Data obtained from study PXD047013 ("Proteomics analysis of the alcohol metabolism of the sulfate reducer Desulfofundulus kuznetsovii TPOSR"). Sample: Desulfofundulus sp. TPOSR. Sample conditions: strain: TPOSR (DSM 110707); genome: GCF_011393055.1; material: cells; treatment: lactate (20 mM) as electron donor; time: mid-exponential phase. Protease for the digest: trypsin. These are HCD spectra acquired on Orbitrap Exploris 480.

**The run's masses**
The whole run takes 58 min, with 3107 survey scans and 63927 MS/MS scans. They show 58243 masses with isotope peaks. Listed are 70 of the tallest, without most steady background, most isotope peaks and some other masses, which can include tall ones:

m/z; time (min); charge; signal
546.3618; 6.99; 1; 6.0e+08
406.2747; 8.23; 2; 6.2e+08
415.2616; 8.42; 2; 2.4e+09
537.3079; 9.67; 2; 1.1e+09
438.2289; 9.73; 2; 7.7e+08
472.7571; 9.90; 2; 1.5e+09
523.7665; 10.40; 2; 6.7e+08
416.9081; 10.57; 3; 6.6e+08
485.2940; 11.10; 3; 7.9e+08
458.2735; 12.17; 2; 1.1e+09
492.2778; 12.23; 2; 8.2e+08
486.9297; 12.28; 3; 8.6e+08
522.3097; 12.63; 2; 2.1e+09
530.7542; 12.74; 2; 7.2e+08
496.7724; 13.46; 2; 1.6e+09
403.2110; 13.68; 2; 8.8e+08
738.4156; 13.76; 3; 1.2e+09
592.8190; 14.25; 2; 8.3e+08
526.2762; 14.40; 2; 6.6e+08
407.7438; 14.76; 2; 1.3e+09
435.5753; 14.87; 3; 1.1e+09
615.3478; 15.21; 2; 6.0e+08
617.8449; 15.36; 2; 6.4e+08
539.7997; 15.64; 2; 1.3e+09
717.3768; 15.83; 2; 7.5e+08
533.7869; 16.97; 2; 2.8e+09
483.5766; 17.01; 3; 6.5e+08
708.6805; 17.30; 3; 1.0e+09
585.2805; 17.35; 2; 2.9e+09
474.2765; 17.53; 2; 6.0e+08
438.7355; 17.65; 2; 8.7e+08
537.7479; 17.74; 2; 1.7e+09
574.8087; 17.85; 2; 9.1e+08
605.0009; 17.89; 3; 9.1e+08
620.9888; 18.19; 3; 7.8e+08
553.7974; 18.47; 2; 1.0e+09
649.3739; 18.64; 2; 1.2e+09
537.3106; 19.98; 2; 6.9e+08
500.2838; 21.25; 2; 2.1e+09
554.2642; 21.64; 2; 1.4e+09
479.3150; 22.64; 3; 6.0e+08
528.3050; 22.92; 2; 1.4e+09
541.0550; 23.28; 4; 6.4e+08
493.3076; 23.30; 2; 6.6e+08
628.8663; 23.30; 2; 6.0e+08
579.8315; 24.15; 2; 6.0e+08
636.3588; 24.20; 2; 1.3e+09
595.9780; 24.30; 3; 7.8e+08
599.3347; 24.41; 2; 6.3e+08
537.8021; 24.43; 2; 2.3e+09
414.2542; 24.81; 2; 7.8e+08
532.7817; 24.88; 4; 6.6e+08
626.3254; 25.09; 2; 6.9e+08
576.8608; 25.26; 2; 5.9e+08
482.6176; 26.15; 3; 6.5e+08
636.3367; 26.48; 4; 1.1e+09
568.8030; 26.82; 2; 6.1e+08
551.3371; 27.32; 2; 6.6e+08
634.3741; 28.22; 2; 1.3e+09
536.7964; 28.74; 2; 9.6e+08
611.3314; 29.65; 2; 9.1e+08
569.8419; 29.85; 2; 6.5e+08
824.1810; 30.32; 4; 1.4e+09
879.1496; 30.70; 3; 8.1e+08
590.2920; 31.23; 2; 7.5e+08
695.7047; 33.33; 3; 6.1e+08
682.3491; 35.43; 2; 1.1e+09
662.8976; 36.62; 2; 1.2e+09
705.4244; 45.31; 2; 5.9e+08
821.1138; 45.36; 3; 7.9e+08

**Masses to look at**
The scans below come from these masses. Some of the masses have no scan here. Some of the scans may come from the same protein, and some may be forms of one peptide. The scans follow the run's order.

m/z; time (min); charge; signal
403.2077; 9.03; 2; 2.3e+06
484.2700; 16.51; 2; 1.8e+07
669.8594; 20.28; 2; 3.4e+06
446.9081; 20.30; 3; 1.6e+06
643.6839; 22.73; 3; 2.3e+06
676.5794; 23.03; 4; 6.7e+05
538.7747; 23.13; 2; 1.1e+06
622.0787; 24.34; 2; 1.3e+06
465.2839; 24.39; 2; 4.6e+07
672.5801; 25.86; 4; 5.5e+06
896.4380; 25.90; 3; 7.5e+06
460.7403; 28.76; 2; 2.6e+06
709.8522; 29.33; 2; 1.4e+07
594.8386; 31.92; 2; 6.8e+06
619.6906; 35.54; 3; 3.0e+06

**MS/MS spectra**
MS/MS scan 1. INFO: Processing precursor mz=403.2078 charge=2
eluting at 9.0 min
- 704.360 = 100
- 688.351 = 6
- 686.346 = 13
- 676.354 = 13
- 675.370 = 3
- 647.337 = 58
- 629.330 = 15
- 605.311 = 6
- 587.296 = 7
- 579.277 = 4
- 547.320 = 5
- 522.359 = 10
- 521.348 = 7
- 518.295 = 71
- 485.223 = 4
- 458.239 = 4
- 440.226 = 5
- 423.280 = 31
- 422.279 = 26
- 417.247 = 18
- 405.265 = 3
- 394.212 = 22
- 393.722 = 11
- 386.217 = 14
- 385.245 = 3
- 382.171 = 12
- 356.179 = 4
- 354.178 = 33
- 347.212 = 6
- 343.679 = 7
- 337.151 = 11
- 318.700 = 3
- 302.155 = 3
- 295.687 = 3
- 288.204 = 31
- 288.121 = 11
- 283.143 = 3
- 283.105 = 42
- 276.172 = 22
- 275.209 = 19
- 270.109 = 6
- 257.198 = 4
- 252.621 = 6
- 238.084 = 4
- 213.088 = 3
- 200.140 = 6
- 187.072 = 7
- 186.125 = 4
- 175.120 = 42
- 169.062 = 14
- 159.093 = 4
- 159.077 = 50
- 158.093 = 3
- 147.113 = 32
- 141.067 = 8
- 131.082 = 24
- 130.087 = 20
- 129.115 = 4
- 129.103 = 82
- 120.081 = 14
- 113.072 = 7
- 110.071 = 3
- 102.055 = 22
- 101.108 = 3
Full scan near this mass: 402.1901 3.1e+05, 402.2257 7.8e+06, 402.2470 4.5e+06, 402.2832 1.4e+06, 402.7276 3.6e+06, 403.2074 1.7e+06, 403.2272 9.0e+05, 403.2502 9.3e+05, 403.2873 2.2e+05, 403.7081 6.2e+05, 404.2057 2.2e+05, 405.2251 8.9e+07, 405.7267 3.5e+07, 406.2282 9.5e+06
Fragment assignments: 102.06 imm(E) | 129.12 imm(R) | 131.08 a2+ | 141.07 b2-H2O+ | 158.09 y1-NH3+ | 159.08 b2+ | 169.06 int. GE-H2O | 175.12 y1+ | 187.07 int. GE | 270.11 b3-H2O+ | 288.12 b3+ | 288.20 y2+ | 343.68 y6-H2O++ | 417.25 y3+ | 518.30 y4+ | 629.33 y5-H2O+ | 647.34 y5+ | 686.35 y6-H2O+ | 704.36 y6+
ID: TGETEIR
P(correct): 99%

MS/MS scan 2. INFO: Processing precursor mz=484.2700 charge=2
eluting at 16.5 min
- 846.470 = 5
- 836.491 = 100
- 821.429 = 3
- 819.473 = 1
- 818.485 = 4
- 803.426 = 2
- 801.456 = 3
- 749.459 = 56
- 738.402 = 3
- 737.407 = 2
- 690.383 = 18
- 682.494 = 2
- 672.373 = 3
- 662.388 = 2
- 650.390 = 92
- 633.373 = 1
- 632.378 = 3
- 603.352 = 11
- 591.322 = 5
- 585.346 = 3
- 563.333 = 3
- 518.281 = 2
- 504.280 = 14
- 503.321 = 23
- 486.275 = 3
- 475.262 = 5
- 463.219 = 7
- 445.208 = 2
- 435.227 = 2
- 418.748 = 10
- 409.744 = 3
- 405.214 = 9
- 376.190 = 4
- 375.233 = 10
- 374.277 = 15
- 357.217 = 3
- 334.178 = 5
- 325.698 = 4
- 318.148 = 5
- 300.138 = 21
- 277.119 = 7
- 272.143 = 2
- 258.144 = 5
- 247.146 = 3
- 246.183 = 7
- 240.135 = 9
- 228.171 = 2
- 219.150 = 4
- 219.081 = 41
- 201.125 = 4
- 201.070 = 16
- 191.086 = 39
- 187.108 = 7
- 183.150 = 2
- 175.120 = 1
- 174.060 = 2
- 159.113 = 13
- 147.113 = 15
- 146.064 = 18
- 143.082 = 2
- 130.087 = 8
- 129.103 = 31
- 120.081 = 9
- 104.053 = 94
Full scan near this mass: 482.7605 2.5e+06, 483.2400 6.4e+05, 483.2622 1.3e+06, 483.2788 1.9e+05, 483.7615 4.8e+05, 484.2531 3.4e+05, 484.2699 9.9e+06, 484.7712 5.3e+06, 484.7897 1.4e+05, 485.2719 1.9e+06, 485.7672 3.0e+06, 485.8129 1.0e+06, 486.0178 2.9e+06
Fragment assignments: 104.05 imm(M) | 120.08 imm(F) | 129.10 y1-H2O+ | 130.09 y1-NH3+ | 147.11 y1+ | 159.11 int. SV-CO | 187.11 int. SV | 191.09 a2+ | 201.07 b2-H2O+ | 219.08 b2+ | 219.15 int. VF-CO | 228.17 y2-H2O+ | 240.14 int. EK-H2O | 246.18 y2+ | 247.15 int. VF | 258.14 int. EK | 277.12 int. FE | 300.14 b3-H2O+ | 318.15 b3+ | 325.70 y5++ | 334.18 int. SVF | 357.22 int. EKV | 374.28 y3+ | 375.23 y6++ | 376.19 int. VFE | 405.21 int. FEK | 409.74 y7-H2O++ | 418.75 y7++ | 463.22 int. SVFE | 475.26 parent-H2O++ | 503.32 y4+ | 504.28 int. VFEK | 632.38 y5-H2O+ | 650.39 y5+ | 749.46 y6+ | 818.49 y7-H2O+ | 821.43 b7+ | 836.49 y7+
ID: MSVFEKVK
P(correct): 99%

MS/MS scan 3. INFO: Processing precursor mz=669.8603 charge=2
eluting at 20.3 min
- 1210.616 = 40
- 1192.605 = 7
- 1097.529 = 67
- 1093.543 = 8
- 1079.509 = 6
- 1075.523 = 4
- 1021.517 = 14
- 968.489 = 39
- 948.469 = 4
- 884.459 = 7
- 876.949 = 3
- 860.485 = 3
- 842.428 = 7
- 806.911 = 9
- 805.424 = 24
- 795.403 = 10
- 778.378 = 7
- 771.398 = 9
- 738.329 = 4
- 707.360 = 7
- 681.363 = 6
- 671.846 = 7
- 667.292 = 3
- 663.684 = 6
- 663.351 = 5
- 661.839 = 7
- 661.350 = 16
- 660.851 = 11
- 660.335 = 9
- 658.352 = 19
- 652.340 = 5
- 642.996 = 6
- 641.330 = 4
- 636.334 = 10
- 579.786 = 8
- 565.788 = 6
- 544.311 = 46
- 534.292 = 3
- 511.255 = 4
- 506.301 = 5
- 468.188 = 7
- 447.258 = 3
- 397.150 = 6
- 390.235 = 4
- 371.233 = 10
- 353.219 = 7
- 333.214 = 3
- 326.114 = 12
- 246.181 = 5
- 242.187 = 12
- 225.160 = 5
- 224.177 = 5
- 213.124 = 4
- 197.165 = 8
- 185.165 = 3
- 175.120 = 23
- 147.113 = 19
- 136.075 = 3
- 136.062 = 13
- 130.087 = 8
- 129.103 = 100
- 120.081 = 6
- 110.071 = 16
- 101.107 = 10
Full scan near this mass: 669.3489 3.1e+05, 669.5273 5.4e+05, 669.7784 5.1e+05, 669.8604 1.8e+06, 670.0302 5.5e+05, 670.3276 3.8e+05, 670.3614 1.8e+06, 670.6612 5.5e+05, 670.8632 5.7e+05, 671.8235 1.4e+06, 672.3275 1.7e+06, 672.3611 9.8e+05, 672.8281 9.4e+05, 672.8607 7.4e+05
Fragment assignments: 101.11 a1+ | 120.08 imm(F) | 129.10 y1-H2O+ | 130.09 y1-NH3+ | 136.08 imm(Y) | 147.11 y1+ | 224.18 b2-H2O+ | 225.16 b2-NH3+ | 242.19 b2+ | 246.18 y2+ | 333.21 y3+ | 353.22 b3-H2O+ | 371.23 b3+ | 390.24 y4+ | 447.26 y5+ | 506.30 a4+ | 534.29 b4+ | 544.31 y6+ | 641.33 y7-NH3+ | 658.35 y7+ | 660.85 parent-H2O++ | 661.35 parent-NH3++ | 663.35 b5-H2O+ | 681.36 b5+ | 778.38 b6-NH3+ | 795.40 b6+ | 805.42 y8+ | 968.49 y9+ | 1075.52 b10-H2O+ | 1079.51 y10-H2O+ | 1093.54 b10+ | 1097.53 y10+ | 1192.61 b11+ | 1210.62 y11+
ID: KLEYFNPGGSVK
P(correct): 99%

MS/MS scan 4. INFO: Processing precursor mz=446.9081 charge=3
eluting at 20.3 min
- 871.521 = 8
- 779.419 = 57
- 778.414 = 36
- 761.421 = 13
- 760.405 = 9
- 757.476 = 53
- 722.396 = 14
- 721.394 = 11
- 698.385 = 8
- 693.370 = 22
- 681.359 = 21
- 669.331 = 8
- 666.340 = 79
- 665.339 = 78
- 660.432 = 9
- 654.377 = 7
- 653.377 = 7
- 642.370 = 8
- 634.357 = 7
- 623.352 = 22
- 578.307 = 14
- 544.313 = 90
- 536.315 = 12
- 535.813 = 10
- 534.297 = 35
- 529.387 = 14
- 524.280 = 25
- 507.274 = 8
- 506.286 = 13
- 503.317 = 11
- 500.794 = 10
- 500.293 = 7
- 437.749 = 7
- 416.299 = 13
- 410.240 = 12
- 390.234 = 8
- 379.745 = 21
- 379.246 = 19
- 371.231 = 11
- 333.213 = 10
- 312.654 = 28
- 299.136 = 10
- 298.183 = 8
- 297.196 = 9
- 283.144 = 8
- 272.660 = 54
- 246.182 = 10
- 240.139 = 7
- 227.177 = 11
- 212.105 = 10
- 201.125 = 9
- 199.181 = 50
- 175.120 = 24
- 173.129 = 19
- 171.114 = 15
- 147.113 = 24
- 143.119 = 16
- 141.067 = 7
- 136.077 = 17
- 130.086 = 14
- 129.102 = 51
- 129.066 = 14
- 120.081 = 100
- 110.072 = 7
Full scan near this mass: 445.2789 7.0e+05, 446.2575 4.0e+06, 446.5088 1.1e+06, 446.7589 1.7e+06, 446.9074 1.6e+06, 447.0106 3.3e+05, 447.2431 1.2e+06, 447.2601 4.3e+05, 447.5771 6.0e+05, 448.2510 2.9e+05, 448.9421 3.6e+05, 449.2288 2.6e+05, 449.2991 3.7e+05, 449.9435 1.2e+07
Same neutral mass as scan 3, at another charge and at about the same time. Recurring here: scan 3's b3+, b4+, b5+, y1+, y2+, y3+, y4+ and y6+.
Fragment assignments: 120.08 imm(F) | 129.10 y1-H2O+ | 130.09 y1-NH3+ | 136.08 imm(Y) | 147.11 y1+ | 212.11 int. PGG | 246.18 y2+ | 272.66 y6++ | 299.14 int. PGGS | 333.21 y3+ | 371.23 b3+ | 390.23 y4+ | 534.30 b4+ | 544.31 y6+ | 681.36 b5+
ID: KLEYFNPGGSVK
P(correct): 99%

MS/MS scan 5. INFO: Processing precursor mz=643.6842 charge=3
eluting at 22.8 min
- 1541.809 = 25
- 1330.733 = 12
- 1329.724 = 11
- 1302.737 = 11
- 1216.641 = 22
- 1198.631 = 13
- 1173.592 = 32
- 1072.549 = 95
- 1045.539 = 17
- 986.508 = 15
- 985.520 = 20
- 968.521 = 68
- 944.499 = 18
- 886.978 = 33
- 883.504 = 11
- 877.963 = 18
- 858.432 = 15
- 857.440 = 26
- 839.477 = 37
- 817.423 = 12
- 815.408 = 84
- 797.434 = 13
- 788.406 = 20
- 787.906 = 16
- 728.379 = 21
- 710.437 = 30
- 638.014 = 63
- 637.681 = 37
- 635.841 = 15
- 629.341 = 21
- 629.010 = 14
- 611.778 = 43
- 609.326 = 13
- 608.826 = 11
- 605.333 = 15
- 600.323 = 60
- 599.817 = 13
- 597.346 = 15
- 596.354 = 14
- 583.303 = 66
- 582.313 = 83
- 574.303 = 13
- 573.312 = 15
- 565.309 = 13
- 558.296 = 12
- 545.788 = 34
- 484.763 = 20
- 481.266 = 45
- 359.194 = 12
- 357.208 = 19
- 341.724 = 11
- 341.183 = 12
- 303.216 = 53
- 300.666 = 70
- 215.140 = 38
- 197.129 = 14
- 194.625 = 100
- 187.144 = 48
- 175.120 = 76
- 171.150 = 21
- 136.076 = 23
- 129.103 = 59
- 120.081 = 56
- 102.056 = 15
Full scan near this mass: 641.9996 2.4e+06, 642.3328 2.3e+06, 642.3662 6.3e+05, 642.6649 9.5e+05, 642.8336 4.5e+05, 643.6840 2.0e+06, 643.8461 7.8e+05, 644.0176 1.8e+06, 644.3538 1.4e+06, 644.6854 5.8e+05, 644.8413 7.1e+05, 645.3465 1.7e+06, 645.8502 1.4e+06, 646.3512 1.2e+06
Fragment assignments: 102.06 imm(E) | 120.08 imm(F) | 171.15 a2+ | 175.12 y1+ | 187.14 int. TL-CO | 194.63 y3++ | 197.13 int. TL-H2O | 215.14 int. TL | 300.67 y5++ | 357.21 y6++ | 481.27 y8++ | 484.76 b8++ | 545.79 y9++ | 558.30 b9++ | 582.31 y5-H2O+ | 583.30 y5-NH3+ | 597.35 b5+ | 599.82 b10-H2O++ | 600.32 y5+ | 608.83 b10++ | 609.33 b10++ 13C | 637.68 parent-H2O+++ | 638.01 parent-NH3+++ | 710.44 b6+ | 787.91 y13++ | 788.41 y13++ 13C | 797.43 y7-NH3+ | 839.48 b7+ | 857.44 y14-NH3++ | 877.96 b15++ | 944.50 y8-NH3+ | 968.52 b8+ | 1072.55 y9-H2O+ | 1198.63 b10-H2O+ | 1216.64 b10+ | 1329.72 b11+ | 1330.73 b11+ 13C | 1541.81 b13+
ID: VVRQNIEEFTLPDGRR
P(correct): 99%

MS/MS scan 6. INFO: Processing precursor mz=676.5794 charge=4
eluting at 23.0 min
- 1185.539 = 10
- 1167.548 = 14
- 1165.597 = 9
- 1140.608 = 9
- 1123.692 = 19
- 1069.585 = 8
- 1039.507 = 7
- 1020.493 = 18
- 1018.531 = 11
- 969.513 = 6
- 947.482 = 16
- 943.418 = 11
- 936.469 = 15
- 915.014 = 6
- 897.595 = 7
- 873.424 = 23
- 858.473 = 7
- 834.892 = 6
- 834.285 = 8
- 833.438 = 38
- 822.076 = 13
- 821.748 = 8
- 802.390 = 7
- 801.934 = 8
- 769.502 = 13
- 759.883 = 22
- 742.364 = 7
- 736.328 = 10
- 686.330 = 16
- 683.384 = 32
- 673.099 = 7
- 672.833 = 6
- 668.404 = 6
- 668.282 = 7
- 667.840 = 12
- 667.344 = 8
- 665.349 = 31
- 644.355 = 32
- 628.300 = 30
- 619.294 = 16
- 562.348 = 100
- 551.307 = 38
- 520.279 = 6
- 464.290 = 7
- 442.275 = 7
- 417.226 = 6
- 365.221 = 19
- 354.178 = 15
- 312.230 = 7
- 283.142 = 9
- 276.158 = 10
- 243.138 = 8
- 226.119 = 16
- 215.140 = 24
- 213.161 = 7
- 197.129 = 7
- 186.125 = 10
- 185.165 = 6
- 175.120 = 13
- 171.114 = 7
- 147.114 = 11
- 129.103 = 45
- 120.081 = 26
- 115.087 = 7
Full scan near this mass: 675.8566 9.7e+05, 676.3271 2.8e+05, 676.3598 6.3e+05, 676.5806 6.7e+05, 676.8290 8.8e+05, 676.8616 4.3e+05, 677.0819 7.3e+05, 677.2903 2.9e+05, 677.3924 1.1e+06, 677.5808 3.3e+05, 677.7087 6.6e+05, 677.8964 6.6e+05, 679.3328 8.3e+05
Fragment assignments: 120.08 imm(F) | 175.12 y1+ | 215.14 a2+ | 243.14 b2+ | 276.16 y5++ | 283.14 int. PNA | 354.18 int. PQQ | 417.23 y8++ | 551.31 y5+ | 665.35 y6+ | 686.33 int. PQQFAN | 759.88 y14++ | 802.39 b8-H2O+ | 833.44 y8+ | 834.89 b15-NH3++ | 873.42 b9-H2O+ | 947.48 y9+ | 1018.53 y10+ | 1020.49 b10-H2O+ | 1039.51 y19-NH3++ | 1165.60 y11+ | 1167.55 b11-H2O+ | 1185.54 b11+
ID: ELAASHPNAFM[+15.9949]PQQFANPANPAAHR
P(correct): 90%

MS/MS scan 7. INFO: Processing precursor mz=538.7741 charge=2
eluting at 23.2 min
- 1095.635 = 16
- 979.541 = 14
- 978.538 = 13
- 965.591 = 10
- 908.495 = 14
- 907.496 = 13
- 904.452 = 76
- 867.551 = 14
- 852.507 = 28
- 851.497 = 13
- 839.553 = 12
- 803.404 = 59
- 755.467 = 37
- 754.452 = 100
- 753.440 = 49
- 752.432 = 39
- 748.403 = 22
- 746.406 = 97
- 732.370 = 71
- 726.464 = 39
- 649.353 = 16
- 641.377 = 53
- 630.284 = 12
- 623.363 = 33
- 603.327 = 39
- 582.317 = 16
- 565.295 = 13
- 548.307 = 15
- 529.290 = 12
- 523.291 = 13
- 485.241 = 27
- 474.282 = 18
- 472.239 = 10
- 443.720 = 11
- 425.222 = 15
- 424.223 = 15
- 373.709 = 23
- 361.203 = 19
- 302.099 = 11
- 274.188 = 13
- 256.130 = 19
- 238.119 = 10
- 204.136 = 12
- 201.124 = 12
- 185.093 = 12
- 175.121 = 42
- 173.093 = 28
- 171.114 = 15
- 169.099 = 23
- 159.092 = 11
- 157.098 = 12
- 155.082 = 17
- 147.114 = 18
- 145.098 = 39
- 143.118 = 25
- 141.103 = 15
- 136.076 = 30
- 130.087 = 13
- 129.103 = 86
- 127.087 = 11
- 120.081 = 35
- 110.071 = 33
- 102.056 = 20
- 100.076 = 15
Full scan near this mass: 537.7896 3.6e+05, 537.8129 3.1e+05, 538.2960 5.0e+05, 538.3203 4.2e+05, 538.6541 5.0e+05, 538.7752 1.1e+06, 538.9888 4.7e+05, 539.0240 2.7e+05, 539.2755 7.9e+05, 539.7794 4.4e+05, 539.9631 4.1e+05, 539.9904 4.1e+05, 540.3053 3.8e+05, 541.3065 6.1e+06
Fragment assignments: 102.06 imm(E) | 145.10 a2+ | 155.08 b2-H2O+ | 159.09 imm(W) | 173.09 b2+ | 175.12 y1+ | 256.13 b3-H2O+ | 361.20 y2+ | 443.72 y7-H2O++ | 474.28 y3+ | 603.33 y4+ | 732.37 y5+ | 803.40 y6+ | 904.45 y7+
ID: ATTAEEIWR
P(correct): 99%

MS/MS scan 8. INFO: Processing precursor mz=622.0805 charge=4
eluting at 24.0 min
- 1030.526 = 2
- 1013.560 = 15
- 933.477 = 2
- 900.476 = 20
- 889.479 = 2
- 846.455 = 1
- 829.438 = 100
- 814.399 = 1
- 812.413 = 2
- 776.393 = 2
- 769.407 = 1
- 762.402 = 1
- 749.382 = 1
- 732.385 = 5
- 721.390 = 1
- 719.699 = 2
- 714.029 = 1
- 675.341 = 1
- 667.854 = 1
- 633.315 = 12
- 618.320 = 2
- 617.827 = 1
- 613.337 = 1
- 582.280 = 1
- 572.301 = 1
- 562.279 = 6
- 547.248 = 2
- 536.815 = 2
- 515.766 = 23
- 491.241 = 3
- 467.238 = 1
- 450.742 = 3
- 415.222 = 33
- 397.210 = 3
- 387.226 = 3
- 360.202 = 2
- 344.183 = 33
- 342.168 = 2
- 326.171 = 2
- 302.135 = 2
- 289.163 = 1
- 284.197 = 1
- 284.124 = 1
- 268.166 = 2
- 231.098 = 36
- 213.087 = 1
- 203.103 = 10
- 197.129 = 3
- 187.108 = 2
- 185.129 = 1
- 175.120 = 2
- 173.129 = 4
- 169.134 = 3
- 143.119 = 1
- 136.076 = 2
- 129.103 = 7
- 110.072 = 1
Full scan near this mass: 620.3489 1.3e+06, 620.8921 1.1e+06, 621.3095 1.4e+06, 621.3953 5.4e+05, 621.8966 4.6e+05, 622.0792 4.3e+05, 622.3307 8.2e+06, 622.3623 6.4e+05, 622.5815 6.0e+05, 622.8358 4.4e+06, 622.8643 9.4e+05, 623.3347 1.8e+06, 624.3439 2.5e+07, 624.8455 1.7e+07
Fragment assignments: nothing assigned
ID: unidentified

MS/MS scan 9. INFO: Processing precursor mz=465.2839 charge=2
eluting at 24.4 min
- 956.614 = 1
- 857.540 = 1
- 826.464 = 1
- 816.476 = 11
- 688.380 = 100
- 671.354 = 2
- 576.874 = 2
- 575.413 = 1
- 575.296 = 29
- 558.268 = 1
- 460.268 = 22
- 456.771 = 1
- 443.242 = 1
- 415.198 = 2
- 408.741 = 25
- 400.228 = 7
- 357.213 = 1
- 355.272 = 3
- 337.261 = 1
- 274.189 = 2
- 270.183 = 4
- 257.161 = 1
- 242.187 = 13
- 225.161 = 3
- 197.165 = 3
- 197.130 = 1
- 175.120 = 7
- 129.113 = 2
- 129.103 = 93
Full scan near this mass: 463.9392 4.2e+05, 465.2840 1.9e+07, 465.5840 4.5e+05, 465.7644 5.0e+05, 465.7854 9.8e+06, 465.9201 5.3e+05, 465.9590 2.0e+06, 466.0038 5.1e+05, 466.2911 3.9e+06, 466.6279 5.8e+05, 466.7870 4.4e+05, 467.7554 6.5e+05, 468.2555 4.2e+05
Fragment assignments: 129.11 imm(R) | 175.12 y1+ | 225.16 b2-NH3+ | 242.19 b2+ | 257.16 y2-NH3+ | 274.19 y2+ | 337.26 b3-H2O+ | 355.27 b3+ | 357.21 int. KID | 400.23 y6-NH3++ | 408.74 y6++ | 415.20 int. IDW | 443.24 y3-NH3+ | 456.77 parent-NH3++ | 460.27 y3+ | 558.27 y4-NH3+ | 575.30 y4+ | 671.35 y5-NH3+ | 688.38 y5+ | 816.48 y6+
ID: LKIDWVR
P(correct): 99%

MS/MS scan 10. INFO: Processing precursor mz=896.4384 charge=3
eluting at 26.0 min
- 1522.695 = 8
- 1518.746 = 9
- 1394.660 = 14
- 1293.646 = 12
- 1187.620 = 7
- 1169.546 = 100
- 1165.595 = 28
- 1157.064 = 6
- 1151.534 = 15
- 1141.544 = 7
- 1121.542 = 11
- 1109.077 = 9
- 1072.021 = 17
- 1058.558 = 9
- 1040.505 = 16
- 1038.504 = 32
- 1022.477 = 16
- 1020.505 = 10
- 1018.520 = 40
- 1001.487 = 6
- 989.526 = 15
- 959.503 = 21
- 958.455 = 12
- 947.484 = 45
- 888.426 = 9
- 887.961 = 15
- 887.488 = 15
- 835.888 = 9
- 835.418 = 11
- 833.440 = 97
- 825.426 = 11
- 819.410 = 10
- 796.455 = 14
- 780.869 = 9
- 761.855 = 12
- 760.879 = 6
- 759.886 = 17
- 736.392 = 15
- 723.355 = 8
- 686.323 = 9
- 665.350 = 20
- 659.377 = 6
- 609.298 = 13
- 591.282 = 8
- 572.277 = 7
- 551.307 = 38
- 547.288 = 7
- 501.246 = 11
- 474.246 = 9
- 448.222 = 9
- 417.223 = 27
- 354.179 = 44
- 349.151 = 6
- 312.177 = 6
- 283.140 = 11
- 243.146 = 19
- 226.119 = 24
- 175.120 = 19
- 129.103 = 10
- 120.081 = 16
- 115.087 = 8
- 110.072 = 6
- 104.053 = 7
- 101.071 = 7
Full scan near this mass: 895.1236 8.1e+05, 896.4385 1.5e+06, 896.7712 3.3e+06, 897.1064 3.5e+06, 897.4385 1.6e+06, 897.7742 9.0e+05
Against scan 6, the neutral mass is about 16.00 Da lighter. The peaks in common include scan 6's y5+, y6+, y8+, y8++, y9+, y10+, y11+ and y14++. Shifted by that mass: that scan's b11+ to 1169.55.
Fragment assignments: 101.07 imm(Q) | 104.05 imm(M) | 110.07 imm(H) | 120.08 imm(F) | 175.12 y1+ | 226.12 int. PQ | 283.14 int. PNA | 312.18 y2+ | 354.18 int. PQQ | 417.22 y8++ | 474.25 y9++ | 501.25 y10-NH3++ | 551.31 y5+ | 609.30 b6+ | 665.35 y6+ | 686.32 int. PQQFAN | 736.39 y7+ | 759.89 y14++ | 761.86 b14++ | 833.44 y8+ | 947.48 y9+ | 1001.49 y10-NH3+ | 1018.52 y10+ | 1020.51 b10-H2O+ | 1038.50 b10+ | 1141.54 a11+ | 1151.53 b11-H2O+ | 1165.60 y11+ | 1169.55 b11+ | 1293.65 y12+ | 1394.66 b13+ | 1518.75 y14+
ID: ELAASHPNAFMPQQFANPANPAAHR
P(correct): 99%

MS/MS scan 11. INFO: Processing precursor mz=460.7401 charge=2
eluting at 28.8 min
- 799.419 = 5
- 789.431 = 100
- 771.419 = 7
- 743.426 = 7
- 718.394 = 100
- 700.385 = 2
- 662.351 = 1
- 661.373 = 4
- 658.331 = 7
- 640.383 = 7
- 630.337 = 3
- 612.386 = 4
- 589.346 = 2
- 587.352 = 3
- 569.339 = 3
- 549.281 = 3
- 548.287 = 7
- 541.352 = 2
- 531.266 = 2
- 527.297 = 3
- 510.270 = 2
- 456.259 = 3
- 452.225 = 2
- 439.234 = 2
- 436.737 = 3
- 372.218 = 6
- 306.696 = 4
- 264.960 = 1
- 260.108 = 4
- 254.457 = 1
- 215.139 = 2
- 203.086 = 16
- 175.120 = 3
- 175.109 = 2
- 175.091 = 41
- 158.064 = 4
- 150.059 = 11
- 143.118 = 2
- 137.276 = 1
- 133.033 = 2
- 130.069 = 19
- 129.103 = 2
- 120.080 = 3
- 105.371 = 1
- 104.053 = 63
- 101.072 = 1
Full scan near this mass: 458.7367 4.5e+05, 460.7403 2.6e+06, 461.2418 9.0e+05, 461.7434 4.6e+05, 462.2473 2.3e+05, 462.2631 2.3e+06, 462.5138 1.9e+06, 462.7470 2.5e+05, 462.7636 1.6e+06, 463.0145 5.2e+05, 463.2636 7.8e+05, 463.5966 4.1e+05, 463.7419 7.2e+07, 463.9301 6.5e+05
Fragment assignments: 104.05 imm(M) | 150.06 y1+ | 175.09 a2+ | 203.09 b2+ | 260.11 b3+ | 452.23 parent-NH3++ | 456.26 int. GLRE | 531.27 y4-NH3+ | 548.29 y4+ | 630.34 a6+ | 658.33 b6+ | 661.37 y5+ | 700.39 y6-H2O+ | 718.39 y6+ | 743.43 a7+ | 771.42 b7+ | 789.43 y7+
ID: MAGLRELM
P(correct): 99%

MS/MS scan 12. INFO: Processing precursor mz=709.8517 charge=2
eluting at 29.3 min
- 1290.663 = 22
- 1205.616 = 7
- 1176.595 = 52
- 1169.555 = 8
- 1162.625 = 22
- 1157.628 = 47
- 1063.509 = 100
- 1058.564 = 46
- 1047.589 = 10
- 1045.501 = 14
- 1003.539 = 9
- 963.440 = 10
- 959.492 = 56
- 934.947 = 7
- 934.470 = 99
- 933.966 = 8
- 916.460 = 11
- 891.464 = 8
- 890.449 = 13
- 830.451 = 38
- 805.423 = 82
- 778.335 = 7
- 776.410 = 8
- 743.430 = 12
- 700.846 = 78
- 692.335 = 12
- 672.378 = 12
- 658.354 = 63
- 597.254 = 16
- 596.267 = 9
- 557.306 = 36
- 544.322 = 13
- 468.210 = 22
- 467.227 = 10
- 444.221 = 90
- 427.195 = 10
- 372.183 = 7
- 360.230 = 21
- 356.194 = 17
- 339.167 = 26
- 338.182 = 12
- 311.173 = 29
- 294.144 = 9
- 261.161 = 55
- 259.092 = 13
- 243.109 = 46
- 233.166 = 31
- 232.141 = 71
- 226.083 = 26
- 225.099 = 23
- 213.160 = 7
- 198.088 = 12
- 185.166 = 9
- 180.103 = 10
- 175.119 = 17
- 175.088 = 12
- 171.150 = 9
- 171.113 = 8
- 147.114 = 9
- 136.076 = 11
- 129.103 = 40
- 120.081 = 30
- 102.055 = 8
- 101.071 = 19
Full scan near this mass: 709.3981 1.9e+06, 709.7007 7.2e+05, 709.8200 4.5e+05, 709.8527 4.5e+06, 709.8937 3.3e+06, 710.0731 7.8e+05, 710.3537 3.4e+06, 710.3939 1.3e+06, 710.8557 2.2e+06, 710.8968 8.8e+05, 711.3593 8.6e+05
Fragment assignments: 101.07 a1+ | 102.06 imm(E) | 120.08 imm(F) | 175.12 y1+ | 225.10 b2-H2O+ | 226.08 b2-NH3+ | 232.14 y2+ | 243.11 b2+ | 259.09 int. EE | 338.18 b3-H2O+ | 339.17 b3-NH3+ | 356.19 b3+ | 427.20 y4-NH3+ | 444.22 y4+ | 467.23 b4-H2O+ | 468.21 b4-NH3+ | 557.31 y5+ | 596.27 b5-H2O+ | 597.25 b5-NH3+ | 658.35 y6+ | 700.85 parent-H2O++ | 805.42 y7+ | 916.46 y8-H2O+ | 934.47 y8+ | 1045.50 y9-H2O+ | 1063.51 y9+ | 1169.56 b10-H2O+ | 1176.60 y10+
ID: QNIEEFTLPDGR
P(correct): 99%

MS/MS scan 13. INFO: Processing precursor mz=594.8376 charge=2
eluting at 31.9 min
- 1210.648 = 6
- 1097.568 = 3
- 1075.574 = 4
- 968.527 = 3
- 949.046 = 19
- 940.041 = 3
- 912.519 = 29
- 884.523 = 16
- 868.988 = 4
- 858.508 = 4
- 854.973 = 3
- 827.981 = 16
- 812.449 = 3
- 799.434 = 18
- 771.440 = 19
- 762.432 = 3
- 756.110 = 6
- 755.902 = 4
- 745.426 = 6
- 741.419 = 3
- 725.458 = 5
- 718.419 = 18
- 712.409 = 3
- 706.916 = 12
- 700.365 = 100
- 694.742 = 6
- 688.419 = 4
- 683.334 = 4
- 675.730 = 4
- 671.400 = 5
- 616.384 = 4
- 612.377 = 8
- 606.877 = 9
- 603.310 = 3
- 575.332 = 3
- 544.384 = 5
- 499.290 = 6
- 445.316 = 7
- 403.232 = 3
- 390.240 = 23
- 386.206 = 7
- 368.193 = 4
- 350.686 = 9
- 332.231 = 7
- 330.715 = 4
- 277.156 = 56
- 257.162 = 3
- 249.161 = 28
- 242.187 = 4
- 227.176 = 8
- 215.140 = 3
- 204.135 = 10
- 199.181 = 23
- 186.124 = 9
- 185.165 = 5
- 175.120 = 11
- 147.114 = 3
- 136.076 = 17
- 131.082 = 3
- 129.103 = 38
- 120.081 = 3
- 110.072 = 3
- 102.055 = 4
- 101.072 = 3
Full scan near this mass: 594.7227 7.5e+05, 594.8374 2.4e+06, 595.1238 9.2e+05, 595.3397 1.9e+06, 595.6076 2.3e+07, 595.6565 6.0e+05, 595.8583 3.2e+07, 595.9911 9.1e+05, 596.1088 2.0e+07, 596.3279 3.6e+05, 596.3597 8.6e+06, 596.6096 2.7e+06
Fragment assignments: 102.06 imm(E) | 136.08 imm(Y) | 175.12 y1+ | 249.16 a2+ | 277.16 b2+ | 350.69 y6++ | 386.21 y3-NH3+ | 390.24 b3+ | 403.23 y3+ | 603.31 y5+ | 683.33 y6-NH3+ | 700.37 y6+ | 799.43 y7+ | 912.52 y8+ | 1075.57 y9+
ID: LYLVPAELDR
P(correct): 99%

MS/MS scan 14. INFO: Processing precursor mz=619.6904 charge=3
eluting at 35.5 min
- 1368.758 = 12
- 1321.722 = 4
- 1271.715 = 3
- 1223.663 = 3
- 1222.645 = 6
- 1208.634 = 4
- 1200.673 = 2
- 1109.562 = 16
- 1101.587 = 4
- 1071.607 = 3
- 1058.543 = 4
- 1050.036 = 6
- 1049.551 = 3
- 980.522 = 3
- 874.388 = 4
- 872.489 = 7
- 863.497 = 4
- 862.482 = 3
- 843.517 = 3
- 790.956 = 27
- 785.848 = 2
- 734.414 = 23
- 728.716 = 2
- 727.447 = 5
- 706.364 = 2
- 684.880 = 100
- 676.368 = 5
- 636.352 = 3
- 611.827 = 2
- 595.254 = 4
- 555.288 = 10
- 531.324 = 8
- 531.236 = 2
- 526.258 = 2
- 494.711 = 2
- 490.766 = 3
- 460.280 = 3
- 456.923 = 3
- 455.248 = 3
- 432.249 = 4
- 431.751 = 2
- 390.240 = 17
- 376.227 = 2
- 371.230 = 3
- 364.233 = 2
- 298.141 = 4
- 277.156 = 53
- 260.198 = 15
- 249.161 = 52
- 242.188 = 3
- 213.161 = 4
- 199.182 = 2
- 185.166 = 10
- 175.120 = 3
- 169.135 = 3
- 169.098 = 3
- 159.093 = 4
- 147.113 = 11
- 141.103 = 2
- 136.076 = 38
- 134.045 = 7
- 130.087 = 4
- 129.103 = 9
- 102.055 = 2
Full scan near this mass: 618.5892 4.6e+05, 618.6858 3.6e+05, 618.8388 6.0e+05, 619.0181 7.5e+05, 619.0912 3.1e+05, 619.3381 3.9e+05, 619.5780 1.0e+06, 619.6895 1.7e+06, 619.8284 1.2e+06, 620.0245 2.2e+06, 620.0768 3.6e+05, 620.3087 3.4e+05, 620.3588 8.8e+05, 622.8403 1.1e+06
Relative to scan 13, the neutral mass is about 668.39 Da heavier. Shared peaks include that scan's b2+ and b3+. Moved by the same mass, divided by the ion's charge: that scan's y6+ to 1368.76 (y12+ here), y6++ to 684.88 (y12++ here).
Fragment assignments: 102.06 imm(E) | 129.10 y1-H2O+ | 130.09 y1-NH3+ | 136.08 imm(Y) | 141.10 int. PA-CO | 147.11 y1+ | 169.10 int. PA | 185.17 int. LV-CO | 213.16 int. LV | 242.19 y2-H2O+ | 249.16 a2+ | 260.20 y2+ | 277.16 b2+ | 298.14 int. PAE | 371.23 y3-H2O+ | 376.23 int. YLV | 390.24 b3+ | 460.28 y4+ | 636.35 y11++ | 676.37 y12-NH3++ | 684.88 y12++ | 734.41 y13++ | 790.96 y14++ | 872.49 y15++ | 1200.67 y10+ | 1368.76 y12+
ID: LYLVPAELDRQVAELK
P(correct): 99%

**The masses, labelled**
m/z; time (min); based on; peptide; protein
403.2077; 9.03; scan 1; TGETEIR; hisB
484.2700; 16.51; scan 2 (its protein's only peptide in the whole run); MSVFEKVK; acpP (rests on one peptide)
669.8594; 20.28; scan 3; KLEYFNPGGSVK; Cysteine synthase (A0A1M6JN86)
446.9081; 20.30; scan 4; KLEYFNPGGSVK; Cysteine synthase (A0A1M6JN86)
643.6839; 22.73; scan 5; VVRQNIEEFTLPDGRR; ahcY
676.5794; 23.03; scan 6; ELAASHPNAFM[+15.9949]PQQFANPANPAAHR; Cysteine synthase (A0A1M6JN86)
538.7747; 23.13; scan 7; ATTAEEIWR; Cysteine synthase (A0A1M6JN86)
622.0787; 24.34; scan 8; unknown; -
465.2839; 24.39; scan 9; LKIDWVR; ahcY
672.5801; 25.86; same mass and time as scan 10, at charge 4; ELAASHPNAFMPQQFANPANPAAHR; Cysteine synthase (A0A1M6JN86)
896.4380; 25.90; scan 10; ELAASHPNAFMPQQFANPANPAAHR; Cysteine synthase (A0A1M6JN86)
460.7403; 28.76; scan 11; MAGLRELM; Uncharacterized protein (A0A1M6BJK9)
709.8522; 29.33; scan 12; QNIEEFTLPDGR; ahcY
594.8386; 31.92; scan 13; LYLVPAELDR; ahcY
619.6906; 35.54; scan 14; LYLVPAELDRQVAELK; ahcY

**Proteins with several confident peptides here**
- Scans 3, 4, 6, 7 and 10: 3 peptides of Cysteine synthase (SAMN02745219_02664, A0A1M6JN86, Desulfofundulus thermosubterraneus). These scans cover residues 33-44 and 131-164 of its 306 residues.
- Scans 5, 9, 12, 13 and 14: 5 peptides of Adenosylhomocysteinase (ahcY, A0A1M6EJK1, Desulfofundulus thermosubterraneus). These scans cover residues 17-23, 314-329 and 377-392 of its 417 residues.